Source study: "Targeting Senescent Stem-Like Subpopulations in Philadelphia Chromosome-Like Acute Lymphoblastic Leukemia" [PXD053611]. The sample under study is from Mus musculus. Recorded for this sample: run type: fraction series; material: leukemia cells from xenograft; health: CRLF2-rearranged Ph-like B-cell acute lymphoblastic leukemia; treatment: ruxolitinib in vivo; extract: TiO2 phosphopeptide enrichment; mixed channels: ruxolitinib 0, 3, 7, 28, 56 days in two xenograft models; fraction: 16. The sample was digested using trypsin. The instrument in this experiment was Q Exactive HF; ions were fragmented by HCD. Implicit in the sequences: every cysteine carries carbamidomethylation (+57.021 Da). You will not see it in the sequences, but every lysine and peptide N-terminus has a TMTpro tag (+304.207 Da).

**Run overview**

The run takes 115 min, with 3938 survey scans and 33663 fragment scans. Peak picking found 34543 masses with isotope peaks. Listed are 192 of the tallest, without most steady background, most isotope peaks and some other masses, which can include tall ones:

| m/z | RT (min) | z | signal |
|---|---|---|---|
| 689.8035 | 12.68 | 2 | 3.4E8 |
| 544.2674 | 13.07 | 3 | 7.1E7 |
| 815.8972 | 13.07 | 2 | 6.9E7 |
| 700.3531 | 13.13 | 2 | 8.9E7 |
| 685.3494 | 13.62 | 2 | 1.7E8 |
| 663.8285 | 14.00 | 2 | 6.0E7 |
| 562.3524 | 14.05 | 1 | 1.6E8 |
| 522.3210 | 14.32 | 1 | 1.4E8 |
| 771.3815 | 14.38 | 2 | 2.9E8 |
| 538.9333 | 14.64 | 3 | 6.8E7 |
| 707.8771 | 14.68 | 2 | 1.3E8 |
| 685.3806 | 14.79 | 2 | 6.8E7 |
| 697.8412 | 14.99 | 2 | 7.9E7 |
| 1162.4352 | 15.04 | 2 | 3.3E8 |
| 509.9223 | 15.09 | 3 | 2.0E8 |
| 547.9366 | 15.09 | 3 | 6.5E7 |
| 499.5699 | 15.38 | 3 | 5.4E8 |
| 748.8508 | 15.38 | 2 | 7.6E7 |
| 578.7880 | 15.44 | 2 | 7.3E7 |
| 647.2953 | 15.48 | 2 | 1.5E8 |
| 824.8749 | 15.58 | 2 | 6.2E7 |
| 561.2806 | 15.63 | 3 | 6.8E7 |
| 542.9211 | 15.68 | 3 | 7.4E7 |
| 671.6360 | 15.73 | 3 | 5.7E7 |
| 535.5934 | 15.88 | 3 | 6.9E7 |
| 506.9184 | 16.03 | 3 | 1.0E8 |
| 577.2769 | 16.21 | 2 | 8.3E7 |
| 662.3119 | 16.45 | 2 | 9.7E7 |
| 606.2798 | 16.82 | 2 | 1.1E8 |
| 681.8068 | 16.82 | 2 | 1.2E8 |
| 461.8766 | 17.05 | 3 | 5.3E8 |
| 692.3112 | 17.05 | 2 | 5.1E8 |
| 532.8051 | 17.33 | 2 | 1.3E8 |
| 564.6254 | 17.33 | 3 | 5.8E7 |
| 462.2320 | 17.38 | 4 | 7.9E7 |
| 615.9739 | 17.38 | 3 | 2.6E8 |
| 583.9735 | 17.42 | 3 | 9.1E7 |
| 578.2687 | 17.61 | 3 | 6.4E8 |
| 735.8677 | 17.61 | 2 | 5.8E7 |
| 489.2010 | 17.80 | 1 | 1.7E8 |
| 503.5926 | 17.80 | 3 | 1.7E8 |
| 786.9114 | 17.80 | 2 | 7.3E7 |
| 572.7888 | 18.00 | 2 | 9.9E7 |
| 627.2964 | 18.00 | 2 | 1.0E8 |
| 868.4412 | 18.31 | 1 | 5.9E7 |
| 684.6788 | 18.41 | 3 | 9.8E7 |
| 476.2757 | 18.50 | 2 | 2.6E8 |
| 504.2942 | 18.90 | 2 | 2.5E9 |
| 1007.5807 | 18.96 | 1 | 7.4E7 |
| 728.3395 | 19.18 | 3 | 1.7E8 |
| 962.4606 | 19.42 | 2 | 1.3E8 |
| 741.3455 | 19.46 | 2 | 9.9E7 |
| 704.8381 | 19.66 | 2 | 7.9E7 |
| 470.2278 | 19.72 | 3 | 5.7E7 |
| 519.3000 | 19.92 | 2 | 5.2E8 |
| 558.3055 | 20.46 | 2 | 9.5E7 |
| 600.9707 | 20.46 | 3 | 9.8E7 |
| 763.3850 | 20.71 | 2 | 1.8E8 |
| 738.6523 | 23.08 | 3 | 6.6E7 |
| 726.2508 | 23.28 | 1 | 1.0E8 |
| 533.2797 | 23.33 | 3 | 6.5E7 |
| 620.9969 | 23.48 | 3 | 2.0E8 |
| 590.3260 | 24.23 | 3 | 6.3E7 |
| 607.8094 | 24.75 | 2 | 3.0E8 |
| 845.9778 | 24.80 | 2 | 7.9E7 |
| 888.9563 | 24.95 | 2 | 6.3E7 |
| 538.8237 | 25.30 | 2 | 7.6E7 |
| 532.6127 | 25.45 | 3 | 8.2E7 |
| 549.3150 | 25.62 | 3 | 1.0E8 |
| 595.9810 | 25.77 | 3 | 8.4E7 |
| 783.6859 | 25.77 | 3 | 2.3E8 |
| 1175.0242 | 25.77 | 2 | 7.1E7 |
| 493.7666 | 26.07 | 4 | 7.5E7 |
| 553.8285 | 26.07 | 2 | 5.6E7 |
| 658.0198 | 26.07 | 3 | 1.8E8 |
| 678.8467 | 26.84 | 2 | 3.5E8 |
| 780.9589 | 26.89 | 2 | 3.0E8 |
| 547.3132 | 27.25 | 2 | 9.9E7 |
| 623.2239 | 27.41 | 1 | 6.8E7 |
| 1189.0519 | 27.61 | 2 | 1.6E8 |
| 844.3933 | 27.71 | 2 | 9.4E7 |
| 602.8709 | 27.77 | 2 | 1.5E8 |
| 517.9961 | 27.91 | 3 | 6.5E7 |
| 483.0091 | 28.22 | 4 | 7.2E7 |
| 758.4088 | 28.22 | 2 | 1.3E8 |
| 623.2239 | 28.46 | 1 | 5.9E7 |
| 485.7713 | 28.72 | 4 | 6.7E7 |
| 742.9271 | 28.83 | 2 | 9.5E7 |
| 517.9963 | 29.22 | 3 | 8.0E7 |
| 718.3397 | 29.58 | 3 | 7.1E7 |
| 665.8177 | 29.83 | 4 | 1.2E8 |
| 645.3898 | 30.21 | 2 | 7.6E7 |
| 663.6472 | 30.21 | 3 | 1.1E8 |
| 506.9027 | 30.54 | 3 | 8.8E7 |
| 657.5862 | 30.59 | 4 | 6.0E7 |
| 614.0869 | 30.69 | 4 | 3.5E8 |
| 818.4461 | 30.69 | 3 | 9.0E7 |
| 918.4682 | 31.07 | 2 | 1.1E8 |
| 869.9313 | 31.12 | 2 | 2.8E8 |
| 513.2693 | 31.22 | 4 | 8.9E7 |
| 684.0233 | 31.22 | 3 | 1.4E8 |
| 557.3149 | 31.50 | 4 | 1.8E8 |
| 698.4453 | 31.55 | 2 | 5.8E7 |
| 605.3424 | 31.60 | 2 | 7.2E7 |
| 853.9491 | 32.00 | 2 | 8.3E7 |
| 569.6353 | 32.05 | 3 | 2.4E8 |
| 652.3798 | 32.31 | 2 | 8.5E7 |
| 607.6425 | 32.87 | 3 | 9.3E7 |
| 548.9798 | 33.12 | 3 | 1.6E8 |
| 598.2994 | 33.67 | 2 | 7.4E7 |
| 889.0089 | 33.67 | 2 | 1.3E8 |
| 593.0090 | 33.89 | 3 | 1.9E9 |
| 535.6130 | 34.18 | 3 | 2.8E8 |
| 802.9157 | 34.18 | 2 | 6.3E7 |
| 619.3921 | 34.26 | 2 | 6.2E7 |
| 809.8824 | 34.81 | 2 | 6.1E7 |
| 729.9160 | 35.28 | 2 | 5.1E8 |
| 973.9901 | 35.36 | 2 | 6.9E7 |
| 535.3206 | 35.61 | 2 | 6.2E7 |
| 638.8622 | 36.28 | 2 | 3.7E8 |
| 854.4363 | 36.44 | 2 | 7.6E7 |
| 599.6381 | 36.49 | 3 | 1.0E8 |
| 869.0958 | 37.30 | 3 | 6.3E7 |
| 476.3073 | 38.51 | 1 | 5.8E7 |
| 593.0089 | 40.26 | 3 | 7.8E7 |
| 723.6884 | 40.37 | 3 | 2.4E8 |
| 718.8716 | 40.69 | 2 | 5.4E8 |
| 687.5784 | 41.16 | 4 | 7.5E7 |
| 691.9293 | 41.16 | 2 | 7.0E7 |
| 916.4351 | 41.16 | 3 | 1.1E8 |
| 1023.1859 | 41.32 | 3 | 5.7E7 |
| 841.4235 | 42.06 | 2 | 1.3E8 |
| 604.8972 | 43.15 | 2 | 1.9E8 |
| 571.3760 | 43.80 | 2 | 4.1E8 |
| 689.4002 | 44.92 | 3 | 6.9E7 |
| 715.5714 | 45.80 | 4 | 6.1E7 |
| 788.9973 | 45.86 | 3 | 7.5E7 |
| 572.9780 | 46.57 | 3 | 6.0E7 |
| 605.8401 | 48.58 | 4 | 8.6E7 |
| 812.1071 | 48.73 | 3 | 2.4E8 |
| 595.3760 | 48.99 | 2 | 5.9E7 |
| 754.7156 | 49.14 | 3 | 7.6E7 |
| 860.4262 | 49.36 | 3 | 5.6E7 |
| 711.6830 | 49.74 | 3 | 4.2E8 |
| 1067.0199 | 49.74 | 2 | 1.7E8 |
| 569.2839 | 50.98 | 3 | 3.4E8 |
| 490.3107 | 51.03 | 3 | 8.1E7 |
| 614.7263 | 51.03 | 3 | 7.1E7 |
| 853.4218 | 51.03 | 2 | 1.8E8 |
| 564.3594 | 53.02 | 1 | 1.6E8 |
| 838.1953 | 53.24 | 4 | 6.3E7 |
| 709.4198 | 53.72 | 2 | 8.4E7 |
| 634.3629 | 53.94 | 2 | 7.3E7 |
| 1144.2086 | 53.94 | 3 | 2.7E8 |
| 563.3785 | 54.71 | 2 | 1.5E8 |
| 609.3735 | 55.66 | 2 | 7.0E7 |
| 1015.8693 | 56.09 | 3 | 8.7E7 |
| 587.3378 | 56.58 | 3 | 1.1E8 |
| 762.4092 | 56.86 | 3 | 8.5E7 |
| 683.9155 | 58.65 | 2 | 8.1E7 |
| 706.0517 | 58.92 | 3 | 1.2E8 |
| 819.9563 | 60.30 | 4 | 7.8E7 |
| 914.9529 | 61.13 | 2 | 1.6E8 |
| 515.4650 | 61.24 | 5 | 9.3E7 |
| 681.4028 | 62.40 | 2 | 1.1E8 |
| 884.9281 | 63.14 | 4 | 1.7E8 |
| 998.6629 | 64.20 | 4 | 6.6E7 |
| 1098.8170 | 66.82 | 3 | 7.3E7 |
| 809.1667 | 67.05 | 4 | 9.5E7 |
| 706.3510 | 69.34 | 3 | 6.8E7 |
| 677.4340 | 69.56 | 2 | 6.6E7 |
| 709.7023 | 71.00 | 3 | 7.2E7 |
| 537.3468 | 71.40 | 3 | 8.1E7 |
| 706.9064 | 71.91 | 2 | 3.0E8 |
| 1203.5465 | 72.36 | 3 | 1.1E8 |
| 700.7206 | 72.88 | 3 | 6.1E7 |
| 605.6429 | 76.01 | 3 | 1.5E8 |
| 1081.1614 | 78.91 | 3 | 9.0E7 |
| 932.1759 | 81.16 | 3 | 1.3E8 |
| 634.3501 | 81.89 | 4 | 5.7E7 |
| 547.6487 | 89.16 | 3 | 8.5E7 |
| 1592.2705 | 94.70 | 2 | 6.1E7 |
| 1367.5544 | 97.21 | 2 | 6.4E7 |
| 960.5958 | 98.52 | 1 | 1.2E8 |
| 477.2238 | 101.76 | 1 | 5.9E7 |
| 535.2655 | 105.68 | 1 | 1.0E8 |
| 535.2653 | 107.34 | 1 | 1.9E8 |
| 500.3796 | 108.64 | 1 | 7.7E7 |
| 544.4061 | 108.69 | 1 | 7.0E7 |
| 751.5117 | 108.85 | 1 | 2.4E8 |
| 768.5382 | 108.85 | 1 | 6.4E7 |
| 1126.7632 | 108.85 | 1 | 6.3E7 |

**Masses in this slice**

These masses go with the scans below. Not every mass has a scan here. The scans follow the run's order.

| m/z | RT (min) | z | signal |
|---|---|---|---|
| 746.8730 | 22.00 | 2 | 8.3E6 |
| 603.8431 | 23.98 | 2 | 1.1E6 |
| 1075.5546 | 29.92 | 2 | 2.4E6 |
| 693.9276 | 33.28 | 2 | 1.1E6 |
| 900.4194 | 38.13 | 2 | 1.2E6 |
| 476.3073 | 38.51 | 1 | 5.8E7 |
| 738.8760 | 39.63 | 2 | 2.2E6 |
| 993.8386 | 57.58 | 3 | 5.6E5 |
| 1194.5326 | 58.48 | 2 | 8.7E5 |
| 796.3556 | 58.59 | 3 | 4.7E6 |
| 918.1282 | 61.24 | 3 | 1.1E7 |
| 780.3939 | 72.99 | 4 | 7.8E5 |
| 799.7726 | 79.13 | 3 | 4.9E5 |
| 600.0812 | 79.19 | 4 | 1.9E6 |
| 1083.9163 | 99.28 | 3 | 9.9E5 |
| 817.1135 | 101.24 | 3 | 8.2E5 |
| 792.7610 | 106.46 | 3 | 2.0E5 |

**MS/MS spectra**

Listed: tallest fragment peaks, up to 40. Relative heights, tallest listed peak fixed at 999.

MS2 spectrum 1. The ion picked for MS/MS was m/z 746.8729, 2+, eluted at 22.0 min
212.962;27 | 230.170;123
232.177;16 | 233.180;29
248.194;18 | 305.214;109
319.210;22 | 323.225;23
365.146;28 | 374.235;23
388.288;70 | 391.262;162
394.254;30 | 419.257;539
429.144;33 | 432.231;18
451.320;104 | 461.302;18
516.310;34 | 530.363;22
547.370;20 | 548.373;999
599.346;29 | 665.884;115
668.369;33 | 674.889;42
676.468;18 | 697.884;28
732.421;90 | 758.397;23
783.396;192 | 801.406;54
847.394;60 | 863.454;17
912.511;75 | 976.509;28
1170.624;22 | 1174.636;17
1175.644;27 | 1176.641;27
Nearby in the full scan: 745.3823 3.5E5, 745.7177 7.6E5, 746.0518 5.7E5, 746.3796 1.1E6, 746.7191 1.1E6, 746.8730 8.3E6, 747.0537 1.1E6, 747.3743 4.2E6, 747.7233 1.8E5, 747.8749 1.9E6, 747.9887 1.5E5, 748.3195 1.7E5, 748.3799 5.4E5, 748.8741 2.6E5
Assignments:
451.320 → y1 +K
548.373 → y2 +P
419.257 → b1 +N
516.310 → b2 +P
530.363 → y2-H2O
732.421 → y4-H3PO4
976.509 → y6-H3PO4
599.346 → b3-CH4SO
847.394 → b5-H3PO4
391.262 → a1
697.884 → precursor-H3PO4²⁺
305.214 → whole tag
Peptide: NPM(ox)S(ph)DPK
Chance of being right: 99%
Also possible: none

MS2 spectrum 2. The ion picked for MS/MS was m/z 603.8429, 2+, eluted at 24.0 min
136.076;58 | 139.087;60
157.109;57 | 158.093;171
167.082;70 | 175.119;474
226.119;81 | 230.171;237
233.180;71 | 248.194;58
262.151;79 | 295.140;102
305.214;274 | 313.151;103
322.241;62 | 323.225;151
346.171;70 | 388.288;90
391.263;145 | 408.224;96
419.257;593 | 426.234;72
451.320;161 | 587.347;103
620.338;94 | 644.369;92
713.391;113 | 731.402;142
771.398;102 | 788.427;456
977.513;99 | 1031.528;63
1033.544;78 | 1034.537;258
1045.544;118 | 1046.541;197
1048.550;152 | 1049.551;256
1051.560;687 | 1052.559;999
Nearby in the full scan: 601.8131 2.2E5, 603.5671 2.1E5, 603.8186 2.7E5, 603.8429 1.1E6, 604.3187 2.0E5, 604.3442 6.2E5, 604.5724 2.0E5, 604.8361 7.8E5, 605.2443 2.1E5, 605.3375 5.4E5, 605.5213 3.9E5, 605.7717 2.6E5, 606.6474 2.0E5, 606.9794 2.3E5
Assignments:
175.119 → y1 +R
262.151 → y2 +S
620.338 → y6
788.427 → y8 +PA
419.257 → b1 +N
587.347 → b3 +PA
644.369 → b4 +G
731.402 → b5 +S
157.109 → y1-H2O
158.093 → y1-NH3
346.171 → y3-NH3
771.398 → y8-NH3
713.391 → b5-H2O
391.263 → a1
226.119 → internal-PAG
313.151 → internal-PAGS
426.234 → internal-PAGSI
305.214 → whole tag
Peptide: NPAGSITSR
Chance of being right: 99%
Also possible: none

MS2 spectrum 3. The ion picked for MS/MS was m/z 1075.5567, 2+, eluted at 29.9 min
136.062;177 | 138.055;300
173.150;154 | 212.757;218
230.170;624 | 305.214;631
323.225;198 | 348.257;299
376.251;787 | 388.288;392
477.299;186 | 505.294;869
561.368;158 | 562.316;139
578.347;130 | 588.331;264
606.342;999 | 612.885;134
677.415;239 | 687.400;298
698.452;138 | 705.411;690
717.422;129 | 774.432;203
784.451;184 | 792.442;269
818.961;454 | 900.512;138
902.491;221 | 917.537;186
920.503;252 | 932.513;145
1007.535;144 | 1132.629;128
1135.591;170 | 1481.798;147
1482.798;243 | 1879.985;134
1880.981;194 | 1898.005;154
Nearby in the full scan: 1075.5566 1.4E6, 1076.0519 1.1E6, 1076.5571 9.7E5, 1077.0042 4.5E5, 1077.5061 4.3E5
Assignments:
376.251 → b1 +A
505.294 → b2 +E
606.342 → b3 +T
705.411 → b4 +V
792.442 → b5 +S
920.503 → b6 +Q
1007.535 → b7 +S
1135.591 → b8 +Q
784.451 → b9²⁺ +K
917.537 → y6-H3PO4
1132.629 → y8-H3PO4
588.331 → b3-H2O
687.400 → b4-H2O
774.432 → b5-H2O
902.491 → b6-H2O
818.961 → b10-H3PO4²⁺
348.257 → a1
477.299 → a2
578.347 → a3
677.415 → a4
561.368 → internal-QK
305.214 → whole tag
Peptide: AETVSQSQKS(ph)PVSN
Chance of being right: 90%
Also possible: AETVSQSQKSPVS(ph)N (prob. 10%)
The peaks do not settle the modification site.

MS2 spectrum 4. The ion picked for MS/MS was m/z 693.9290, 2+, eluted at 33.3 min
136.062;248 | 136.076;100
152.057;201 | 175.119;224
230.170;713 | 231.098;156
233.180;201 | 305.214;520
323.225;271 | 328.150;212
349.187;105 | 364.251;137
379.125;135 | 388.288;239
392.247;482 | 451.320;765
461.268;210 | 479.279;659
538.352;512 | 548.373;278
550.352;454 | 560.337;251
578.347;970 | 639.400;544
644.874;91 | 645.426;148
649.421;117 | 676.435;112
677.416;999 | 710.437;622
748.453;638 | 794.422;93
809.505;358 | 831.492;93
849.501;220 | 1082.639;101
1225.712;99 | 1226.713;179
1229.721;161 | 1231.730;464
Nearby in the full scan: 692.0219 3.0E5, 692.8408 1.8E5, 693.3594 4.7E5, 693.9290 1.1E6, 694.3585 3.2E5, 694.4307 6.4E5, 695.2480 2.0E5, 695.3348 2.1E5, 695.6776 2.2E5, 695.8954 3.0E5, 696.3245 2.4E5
Assignments:
451.320 → y1 +K
538.352 → y2 +S
639.400 → y3 +T
710.437 → y4 +A
809.505 → y5 +V
392.247 → b1 +S
479.279 → b2 +S
578.347 → b3 +V
677.416 → b4 +V
748.453 → b5 +A
849.501 → b6 +T
461.268 → b2-H2O
560.337 → b3-H2O
831.492 → b6-H2O
364.251 → a1
550.352 → a3
649.421 → a4
305.214 → whole tag
Peptide: SSVVATSK
Chance of being right: 99%
Also possible: none

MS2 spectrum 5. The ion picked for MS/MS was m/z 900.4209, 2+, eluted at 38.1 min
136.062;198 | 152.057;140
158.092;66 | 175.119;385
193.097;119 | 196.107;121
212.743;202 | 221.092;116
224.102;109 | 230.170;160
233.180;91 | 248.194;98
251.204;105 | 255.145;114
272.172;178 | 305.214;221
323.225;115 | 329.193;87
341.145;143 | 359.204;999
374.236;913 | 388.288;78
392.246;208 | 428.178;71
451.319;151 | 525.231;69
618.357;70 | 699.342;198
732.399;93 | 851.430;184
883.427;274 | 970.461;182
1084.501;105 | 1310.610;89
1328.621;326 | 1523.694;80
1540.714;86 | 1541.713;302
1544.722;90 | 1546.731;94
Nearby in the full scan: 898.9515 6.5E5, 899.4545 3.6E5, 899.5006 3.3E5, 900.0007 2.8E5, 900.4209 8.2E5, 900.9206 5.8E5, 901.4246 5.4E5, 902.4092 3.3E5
Assignments:
175.119 → y1 +R
272.172 → y2 +P
359.204 → y3 +S
699.342 → y6 +PQD
883.427 → y8 +PS
970.461 → y9 +S
1084.501 → y10 +N
1328.621 → y12 +PF
158.092 → y1-NH3
255.145 → y2-NH3
1310.610 → y12-H2O
618.357 → b3-H3PO4
732.399 → b4-H3PO4
851.430 → precursor-H3PO4²⁺
341.145 → internal-PQD
428.178 → internal-SPQD
525.231 → internal-PSPQD
305.214 → whole tag
Peptide: S(ph)PFNSPSPQDSPR
Chance of being right: 99%
Also possible: none

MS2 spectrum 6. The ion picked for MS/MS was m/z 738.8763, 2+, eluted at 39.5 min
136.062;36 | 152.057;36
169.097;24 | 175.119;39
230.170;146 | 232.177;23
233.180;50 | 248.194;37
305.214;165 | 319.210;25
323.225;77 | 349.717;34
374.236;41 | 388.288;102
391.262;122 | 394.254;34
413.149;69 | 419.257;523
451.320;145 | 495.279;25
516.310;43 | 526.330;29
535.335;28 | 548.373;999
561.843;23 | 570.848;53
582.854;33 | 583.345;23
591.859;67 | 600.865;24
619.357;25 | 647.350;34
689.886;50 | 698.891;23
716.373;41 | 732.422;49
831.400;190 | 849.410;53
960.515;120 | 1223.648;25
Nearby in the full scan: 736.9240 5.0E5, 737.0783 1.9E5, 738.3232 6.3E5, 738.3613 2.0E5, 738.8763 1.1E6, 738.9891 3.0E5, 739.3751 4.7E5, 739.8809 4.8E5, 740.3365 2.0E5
Compared with scan 1, this peptide measures about 15.99 Da lighter. The peaks in common include that scan's b1, b2, y1 and y2.
Assignments:
451.320 → y1 +K
548.373 → y2 +P
419.257 → b1 +N
516.310 → b2 +P
647.350 → b3 +M
732.422 → y4-H3PO4
960.515 → y6-H3PO4
716.373 → b4-H3PO4
831.400 → b5-H3PO4
391.262 → a1
619.357 → a3
689.886 → precursor-H3PO4²⁺
305.214 → whole tag
Peptide: NPMS(ph)DPK
Chance of being right: 99%
Also possible: none

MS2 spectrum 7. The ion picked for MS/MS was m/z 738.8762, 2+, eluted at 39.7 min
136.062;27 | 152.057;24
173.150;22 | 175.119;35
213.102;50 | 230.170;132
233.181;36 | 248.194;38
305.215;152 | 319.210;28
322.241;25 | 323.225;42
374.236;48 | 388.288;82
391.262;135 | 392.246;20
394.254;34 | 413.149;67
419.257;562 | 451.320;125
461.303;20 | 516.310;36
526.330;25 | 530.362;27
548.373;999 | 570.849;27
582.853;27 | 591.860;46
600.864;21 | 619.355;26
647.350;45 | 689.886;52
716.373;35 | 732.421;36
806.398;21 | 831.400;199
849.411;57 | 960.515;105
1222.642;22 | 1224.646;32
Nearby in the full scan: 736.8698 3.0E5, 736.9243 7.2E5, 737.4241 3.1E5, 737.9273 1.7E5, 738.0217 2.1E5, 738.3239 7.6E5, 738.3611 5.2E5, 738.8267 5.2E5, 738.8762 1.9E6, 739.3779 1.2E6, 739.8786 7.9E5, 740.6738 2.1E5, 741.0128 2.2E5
The same precursor as scan 6 and at about the same time. Recurring here: that scan's b1, b2, b3, y1 and y2.
Assignments:
451.320 → y1 +K
548.373 → y2 +P
419.257 → b1 +N
516.310 → b2 +P
647.350 → b3 +M
530.362 → y2-H2O
732.421 → y4-H3PO4
960.515 → y6-H3PO4
716.373 → b4-H3PO4
831.400 → b5-H3PO4
391.262 → a1
619.355 → a3
689.886 → precursor-H3PO4²⁺
305.215 → whole tag
Peptide: NPMS(ph)DPK
Chance of being right: 99%
Also possible: none

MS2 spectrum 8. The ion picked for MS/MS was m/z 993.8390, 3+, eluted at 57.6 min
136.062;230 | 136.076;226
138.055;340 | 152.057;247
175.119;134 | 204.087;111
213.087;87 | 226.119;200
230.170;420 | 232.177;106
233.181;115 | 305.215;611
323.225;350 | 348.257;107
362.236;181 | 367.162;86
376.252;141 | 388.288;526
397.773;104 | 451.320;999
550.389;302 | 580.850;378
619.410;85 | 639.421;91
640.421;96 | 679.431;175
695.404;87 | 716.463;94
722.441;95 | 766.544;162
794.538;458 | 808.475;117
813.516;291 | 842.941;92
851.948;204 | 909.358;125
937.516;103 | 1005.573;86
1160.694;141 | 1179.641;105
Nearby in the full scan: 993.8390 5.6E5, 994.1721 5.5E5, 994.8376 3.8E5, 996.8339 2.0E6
Assignments:
451.320 → y1 +K
550.389 → y2 +V
679.431 → y3 +E
808.475 → y4 +E
937.516 → y5 +E
1179.641 → y7 +IE
362.236 → b1 +G
794.538 → b2 +K
397.773 → b2²⁺
1160.694 → b6
580.850 → b6²⁺
695.404 → b8²⁺ +TQ
851.948 → b11-H3PO4²⁺
766.544 → a2
213.087 → internal-PD
367.162 → internal-PGPD
305.215 → whole tag
Peptide: GKPGPDTQS(ph)EDIEEEEVK
Chance of being right: 90%
Also possible: GKPGPDT(ph)QSEDIEEEEVK (prob. 5%)
The peaks do not settle the modification site.

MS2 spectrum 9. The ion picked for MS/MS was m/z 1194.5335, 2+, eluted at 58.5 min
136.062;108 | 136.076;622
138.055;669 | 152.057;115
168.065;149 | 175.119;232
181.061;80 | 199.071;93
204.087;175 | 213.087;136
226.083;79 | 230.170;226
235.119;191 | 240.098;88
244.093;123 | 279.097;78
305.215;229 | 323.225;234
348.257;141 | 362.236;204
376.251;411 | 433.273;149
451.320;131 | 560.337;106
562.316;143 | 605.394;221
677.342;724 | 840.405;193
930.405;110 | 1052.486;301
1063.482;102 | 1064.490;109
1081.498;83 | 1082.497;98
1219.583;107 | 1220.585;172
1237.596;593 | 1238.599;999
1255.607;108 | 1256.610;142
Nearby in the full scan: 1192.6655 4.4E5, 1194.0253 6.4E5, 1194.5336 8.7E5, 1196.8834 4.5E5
Assignments:
175.119 → y1 +R
362.236 → b1 +G
433.273 → b2 +A
562.316 → b3 +E
677.342 → b4 +D
840.405 → b5 +Y
1052.486 → b7 +PD
930.405 → y8-H3PO4
1237.596 → y11-H3PO4
136.076 → imm. Y
305.215 → whole tag
1238.599 → y11-H3PO4 M+1
Peptide: GAEDYPDPPLPHSYSS(ph)DR isolated at M+1
Chance of being right: 40%
Also possible: GAEDYPDPPLPHSYS(ph)SDR isolated at M+1 (prob. 25%); GAEDYPDPPLPHS(ph)YSSDR isolated at M+1 (prob. 25%)
The peaks do not settle the modification site.

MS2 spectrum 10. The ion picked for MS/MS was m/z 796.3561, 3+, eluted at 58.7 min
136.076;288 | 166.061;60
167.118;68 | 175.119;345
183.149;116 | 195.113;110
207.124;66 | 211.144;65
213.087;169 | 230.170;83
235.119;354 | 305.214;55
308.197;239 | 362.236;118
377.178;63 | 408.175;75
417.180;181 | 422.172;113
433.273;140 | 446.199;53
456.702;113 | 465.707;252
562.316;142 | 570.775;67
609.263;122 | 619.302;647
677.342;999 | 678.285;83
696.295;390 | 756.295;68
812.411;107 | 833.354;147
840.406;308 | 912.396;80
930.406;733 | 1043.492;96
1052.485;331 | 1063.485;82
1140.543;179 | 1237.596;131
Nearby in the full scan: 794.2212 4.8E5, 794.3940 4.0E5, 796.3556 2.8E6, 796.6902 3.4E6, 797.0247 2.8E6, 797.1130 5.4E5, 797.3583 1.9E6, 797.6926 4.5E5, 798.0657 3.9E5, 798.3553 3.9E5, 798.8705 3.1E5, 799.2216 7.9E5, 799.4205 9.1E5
Assignments:
175.119 → y1 +R
377.178 → y3 +SD
362.236 → b1 +G
433.273 → b2 +A
562.316 → b3 +E
677.342 → b4 +D
840.406 → b5 +Y
1052.485 → b7 +PD
446.199 → y4-H3PO4
609.263 → y5-H3PO4
696.295 → y6-H3PO4
833.354 → y7-H3PO4
417.180 → y7-H3PO4²⁺
930.406 → y8-H3PO4
465.707 → y8-H3PO4²⁺
1043.492 → y9-H3PO4
1140.543 → y10-H3PO4
570.775 → y10-H3PO4²⁺
1237.596 → y11-H3PO4
619.302 → y11-H3PO4²⁺
812.411 → a5
167.118 → internal-PP-CO
183.149 → internal-PL-CO
195.113 → internal-PP
207.124 → internal-PH-CO
211.144 → internal-PL
213.087 → internal-PD
235.119 → internal-PH
308.197 → internal-PPL
136.076 → imm. Y
305.214 → whole tag
Peptide: GAEDYPDPPLPHSYS(ph)SDR
Chance of being right: 90%
Also possible: GAEDYPDPPLPHSYSS(ph)DR (prob. 10%)
The peaks do not settle the modification site.

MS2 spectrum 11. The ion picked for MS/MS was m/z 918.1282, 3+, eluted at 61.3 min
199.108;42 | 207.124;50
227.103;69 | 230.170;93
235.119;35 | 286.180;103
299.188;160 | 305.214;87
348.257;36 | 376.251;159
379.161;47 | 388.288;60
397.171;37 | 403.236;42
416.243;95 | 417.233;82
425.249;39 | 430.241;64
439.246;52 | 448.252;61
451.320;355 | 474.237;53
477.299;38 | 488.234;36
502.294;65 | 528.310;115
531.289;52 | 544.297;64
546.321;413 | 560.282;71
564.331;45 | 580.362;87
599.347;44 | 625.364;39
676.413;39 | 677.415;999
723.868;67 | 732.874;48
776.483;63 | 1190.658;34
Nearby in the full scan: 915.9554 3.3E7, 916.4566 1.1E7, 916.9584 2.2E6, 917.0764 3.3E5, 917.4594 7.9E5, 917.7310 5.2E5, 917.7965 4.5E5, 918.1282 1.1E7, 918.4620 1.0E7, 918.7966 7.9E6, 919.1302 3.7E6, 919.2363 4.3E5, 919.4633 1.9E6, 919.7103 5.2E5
Assignments:
451.320 → y1 +K
580.362 → y2 +E
677.415 → y3 +P
776.483 → y4 +V
1190.658 → y8
376.251 → b1 +A
477.299 → b2 +T
488.234 → b6²⁺
546.321 → b3-H3PO4
439.246 → b6-H3PO4²⁺
732.874 → b12-H3PO4²⁺
348.257 → a1
199.108 → internal-PE-CO
207.124 → internal-PH-CO
227.103 → internal-PE
235.119 → internal-PH
560.282 → internal-PPHLD
305.214 → whole tag
Peptide: ATS(ph)PPHLDGTSNPESTVPEK
Chance of being right: 55%
Also possible: ATSPPHLDGTS(ph)NPESTVPEK (prob. 20%); ATSPPHLDGT(ph)SNPESTVPEK (prob. 10%)
The peaks do not settle the modification site.

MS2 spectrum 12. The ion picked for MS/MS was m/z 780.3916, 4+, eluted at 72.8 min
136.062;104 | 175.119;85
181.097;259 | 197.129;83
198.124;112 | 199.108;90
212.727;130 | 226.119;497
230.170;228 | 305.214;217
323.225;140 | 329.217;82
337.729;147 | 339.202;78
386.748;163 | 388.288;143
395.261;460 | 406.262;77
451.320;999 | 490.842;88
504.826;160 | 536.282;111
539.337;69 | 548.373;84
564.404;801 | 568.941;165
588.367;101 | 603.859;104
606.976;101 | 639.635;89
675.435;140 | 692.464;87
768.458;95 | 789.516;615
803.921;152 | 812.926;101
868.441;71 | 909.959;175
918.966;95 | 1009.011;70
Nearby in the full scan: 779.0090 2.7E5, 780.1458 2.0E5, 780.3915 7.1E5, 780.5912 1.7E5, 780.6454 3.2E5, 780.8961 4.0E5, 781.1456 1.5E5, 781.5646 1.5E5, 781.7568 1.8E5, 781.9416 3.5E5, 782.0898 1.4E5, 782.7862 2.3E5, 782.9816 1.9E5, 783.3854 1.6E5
Assignments:
451.320 → y1 +K
564.404 → y2 +L
692.464 → y3 +Q
789.516 → y4 +P
395.261 → y4²⁺
504.826 → b3²⁺ +KRD
675.435 → y3-NH3
386.748 → y4-NH3²⁺
539.337 → b4-H3PO4²⁺
603.859 → b5-H3PO4²⁺
812.926 → b9-H3PO4²⁺
181.097 → internal-PT-H2O
197.129 → internal-VP
198.124 → internal-PQ-CO
199.108 → internal-PT
226.119 → internal-PQ
339.202 → internal-PQL
305.214 → whole tag
Peptide: KRDS(ph)ESESDET(ph)PTVPQLK
Chance of being right: 75%
Also possible: KRDS(ph)ESESDETPT(ph)VPQLK (prob. 10%)
The peaks do not settle the modification site.

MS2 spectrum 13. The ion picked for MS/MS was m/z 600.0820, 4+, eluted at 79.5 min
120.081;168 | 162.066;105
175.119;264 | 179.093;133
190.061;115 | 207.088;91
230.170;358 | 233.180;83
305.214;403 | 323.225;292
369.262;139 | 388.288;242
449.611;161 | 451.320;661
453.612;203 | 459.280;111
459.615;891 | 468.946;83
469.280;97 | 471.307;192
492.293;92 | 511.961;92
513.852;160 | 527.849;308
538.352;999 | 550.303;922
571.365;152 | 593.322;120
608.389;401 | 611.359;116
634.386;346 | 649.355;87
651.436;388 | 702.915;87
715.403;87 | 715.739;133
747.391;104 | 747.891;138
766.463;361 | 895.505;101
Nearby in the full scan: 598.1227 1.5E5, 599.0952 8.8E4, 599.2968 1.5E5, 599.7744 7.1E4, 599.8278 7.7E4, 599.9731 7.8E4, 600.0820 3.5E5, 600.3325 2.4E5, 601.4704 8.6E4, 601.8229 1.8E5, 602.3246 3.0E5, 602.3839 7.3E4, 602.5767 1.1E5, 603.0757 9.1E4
Assignments:
451.320 → y1 +K
538.352 → y2 +S
651.436 → y3 +L
766.463 → y4 +D
895.505 → y5 +E
369.262 → b1²⁺ +K
471.307 → b3²⁺ +FG
527.849 → b4²⁺ +I
571.365 → b5²⁺ +S
634.386 → b7-H3PO4²⁺
702.915 → b8-H3PO4²⁺
120.081 → imm. F
305.214 → whole tag
Peptide: KFGISGS(ph)HEDLSK
Chance of being right: 90%
Also possible: KFGIS(ph)GSHEDLSK (prob. 10%)
The peaks do not settle the modification site.

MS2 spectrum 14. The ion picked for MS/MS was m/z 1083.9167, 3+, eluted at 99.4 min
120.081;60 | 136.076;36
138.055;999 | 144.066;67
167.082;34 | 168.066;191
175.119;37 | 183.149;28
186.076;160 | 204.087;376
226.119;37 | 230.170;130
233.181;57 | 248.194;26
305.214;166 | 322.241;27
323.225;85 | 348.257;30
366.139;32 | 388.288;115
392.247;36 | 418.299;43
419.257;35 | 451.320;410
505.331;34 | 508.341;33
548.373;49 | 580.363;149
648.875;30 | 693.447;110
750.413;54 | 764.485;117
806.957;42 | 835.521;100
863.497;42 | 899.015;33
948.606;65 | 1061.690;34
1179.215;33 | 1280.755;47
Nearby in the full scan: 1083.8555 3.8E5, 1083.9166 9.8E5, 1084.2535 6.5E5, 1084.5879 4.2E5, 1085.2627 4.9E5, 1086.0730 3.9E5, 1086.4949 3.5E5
Assignments: -
Peptide: none found

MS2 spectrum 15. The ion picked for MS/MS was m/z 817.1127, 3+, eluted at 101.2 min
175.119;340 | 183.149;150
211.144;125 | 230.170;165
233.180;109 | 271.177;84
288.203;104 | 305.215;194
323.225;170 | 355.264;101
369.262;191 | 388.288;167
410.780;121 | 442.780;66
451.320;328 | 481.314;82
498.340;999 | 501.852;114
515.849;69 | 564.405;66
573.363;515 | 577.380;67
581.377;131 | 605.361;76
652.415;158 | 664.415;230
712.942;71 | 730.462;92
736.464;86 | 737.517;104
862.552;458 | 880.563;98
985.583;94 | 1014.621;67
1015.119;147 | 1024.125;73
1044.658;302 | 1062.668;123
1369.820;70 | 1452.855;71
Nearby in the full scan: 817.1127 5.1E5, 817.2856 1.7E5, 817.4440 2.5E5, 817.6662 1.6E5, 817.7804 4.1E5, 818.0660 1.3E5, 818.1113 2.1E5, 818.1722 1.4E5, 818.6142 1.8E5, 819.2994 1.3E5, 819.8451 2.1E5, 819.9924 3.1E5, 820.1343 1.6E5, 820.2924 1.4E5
Assignments:
175.119 → y1 +R
288.203 → y2 +I
498.340 → y4 +PI
737.517 → b1 +K
369.262 → b1²⁺
442.780 → b2²⁺ +M(ox)
605.361 → b5²⁺ +PLD
271.177 → y2-NH3
481.314 → y4-NH3
581.377 → y5-H3PO4
652.415 → y6-H3PO4
862.552 → y8-H3PO4
183.149 → internal-PL-CO
211.144 → internal-PL
305.215 → whole tag
Peptide: KM(ox)PLDLS(ph)PLAT(ph)PIIR
Chance of being right: 99%
Also possible: none

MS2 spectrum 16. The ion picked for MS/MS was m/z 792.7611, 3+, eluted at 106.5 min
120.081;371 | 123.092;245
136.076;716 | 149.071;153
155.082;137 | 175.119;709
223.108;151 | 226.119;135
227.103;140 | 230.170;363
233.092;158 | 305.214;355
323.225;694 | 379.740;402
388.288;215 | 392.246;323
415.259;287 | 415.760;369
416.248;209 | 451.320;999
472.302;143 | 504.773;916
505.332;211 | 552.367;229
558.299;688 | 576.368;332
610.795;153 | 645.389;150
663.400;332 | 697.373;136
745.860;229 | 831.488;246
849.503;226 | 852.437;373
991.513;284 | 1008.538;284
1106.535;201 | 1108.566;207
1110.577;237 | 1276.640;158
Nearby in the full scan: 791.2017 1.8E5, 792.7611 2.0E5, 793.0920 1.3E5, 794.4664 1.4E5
Assignments:
175.119 → y1 +R
558.299 → y5
1008.538 → y8 +FFR
504.773 → y8²⁺
392.246 → b1 +S
505.332 → b2 +L
576.368 → b3 +A
663.400 → b4 +S
849.503 → b6 +VS
697.373 → y6-NH3
991.513 → y8-NH3
1106.535 → y9-NH3
1276.640 → y11-NH3
645.389 → b4-H2O
831.488 → b6-H2O
120.081 → imm. F
136.076 → imm. Y
305.214 → whole tag
Peptide: SLASVSYAAVDFFRPSAQR
Chance of being right: 90%
Also possible: none

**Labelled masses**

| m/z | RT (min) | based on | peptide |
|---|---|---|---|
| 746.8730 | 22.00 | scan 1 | NPM(ox)S(ph)DPK |
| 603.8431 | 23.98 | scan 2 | NPAGSITSR |
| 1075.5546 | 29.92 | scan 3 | AETVSQSQKS(ph)PVSN (site uncertain) |
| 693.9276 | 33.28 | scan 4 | SSVVATSK |
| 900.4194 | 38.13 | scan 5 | S(ph)PFNSPSPQDSPR |
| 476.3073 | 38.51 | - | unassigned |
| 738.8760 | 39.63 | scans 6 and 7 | NPMS(ph)DPK |
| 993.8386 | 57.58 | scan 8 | GKPGPDTQS(ph)EDIEEEEVK (site uncertain) |
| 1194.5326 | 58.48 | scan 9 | GAEDYPDPPLPHSYSS(ph)DR isolated at M+1 (site uncertain) |
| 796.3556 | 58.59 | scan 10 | GAEDYPDPPLPHSYS(ph)SDR (site uncertain) |
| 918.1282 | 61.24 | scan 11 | ATS(ph)PPHLDGTSNPESTVPEK (site uncertain) |
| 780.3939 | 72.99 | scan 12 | KRDS(ph)ESESDET(ph)PTVPQLK (site uncertain) |
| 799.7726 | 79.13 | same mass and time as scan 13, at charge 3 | KFGISGS(ph)HEDLSK (site uncertain) |
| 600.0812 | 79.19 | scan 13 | KFGISGS(ph)HEDLSK (site uncertain) |
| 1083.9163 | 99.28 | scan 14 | unassigned |
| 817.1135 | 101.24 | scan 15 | KM(ox)PLDLS(ph)PLAT(ph)PIIR |
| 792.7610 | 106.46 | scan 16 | SLASVSYAAVDFFRPSAQR |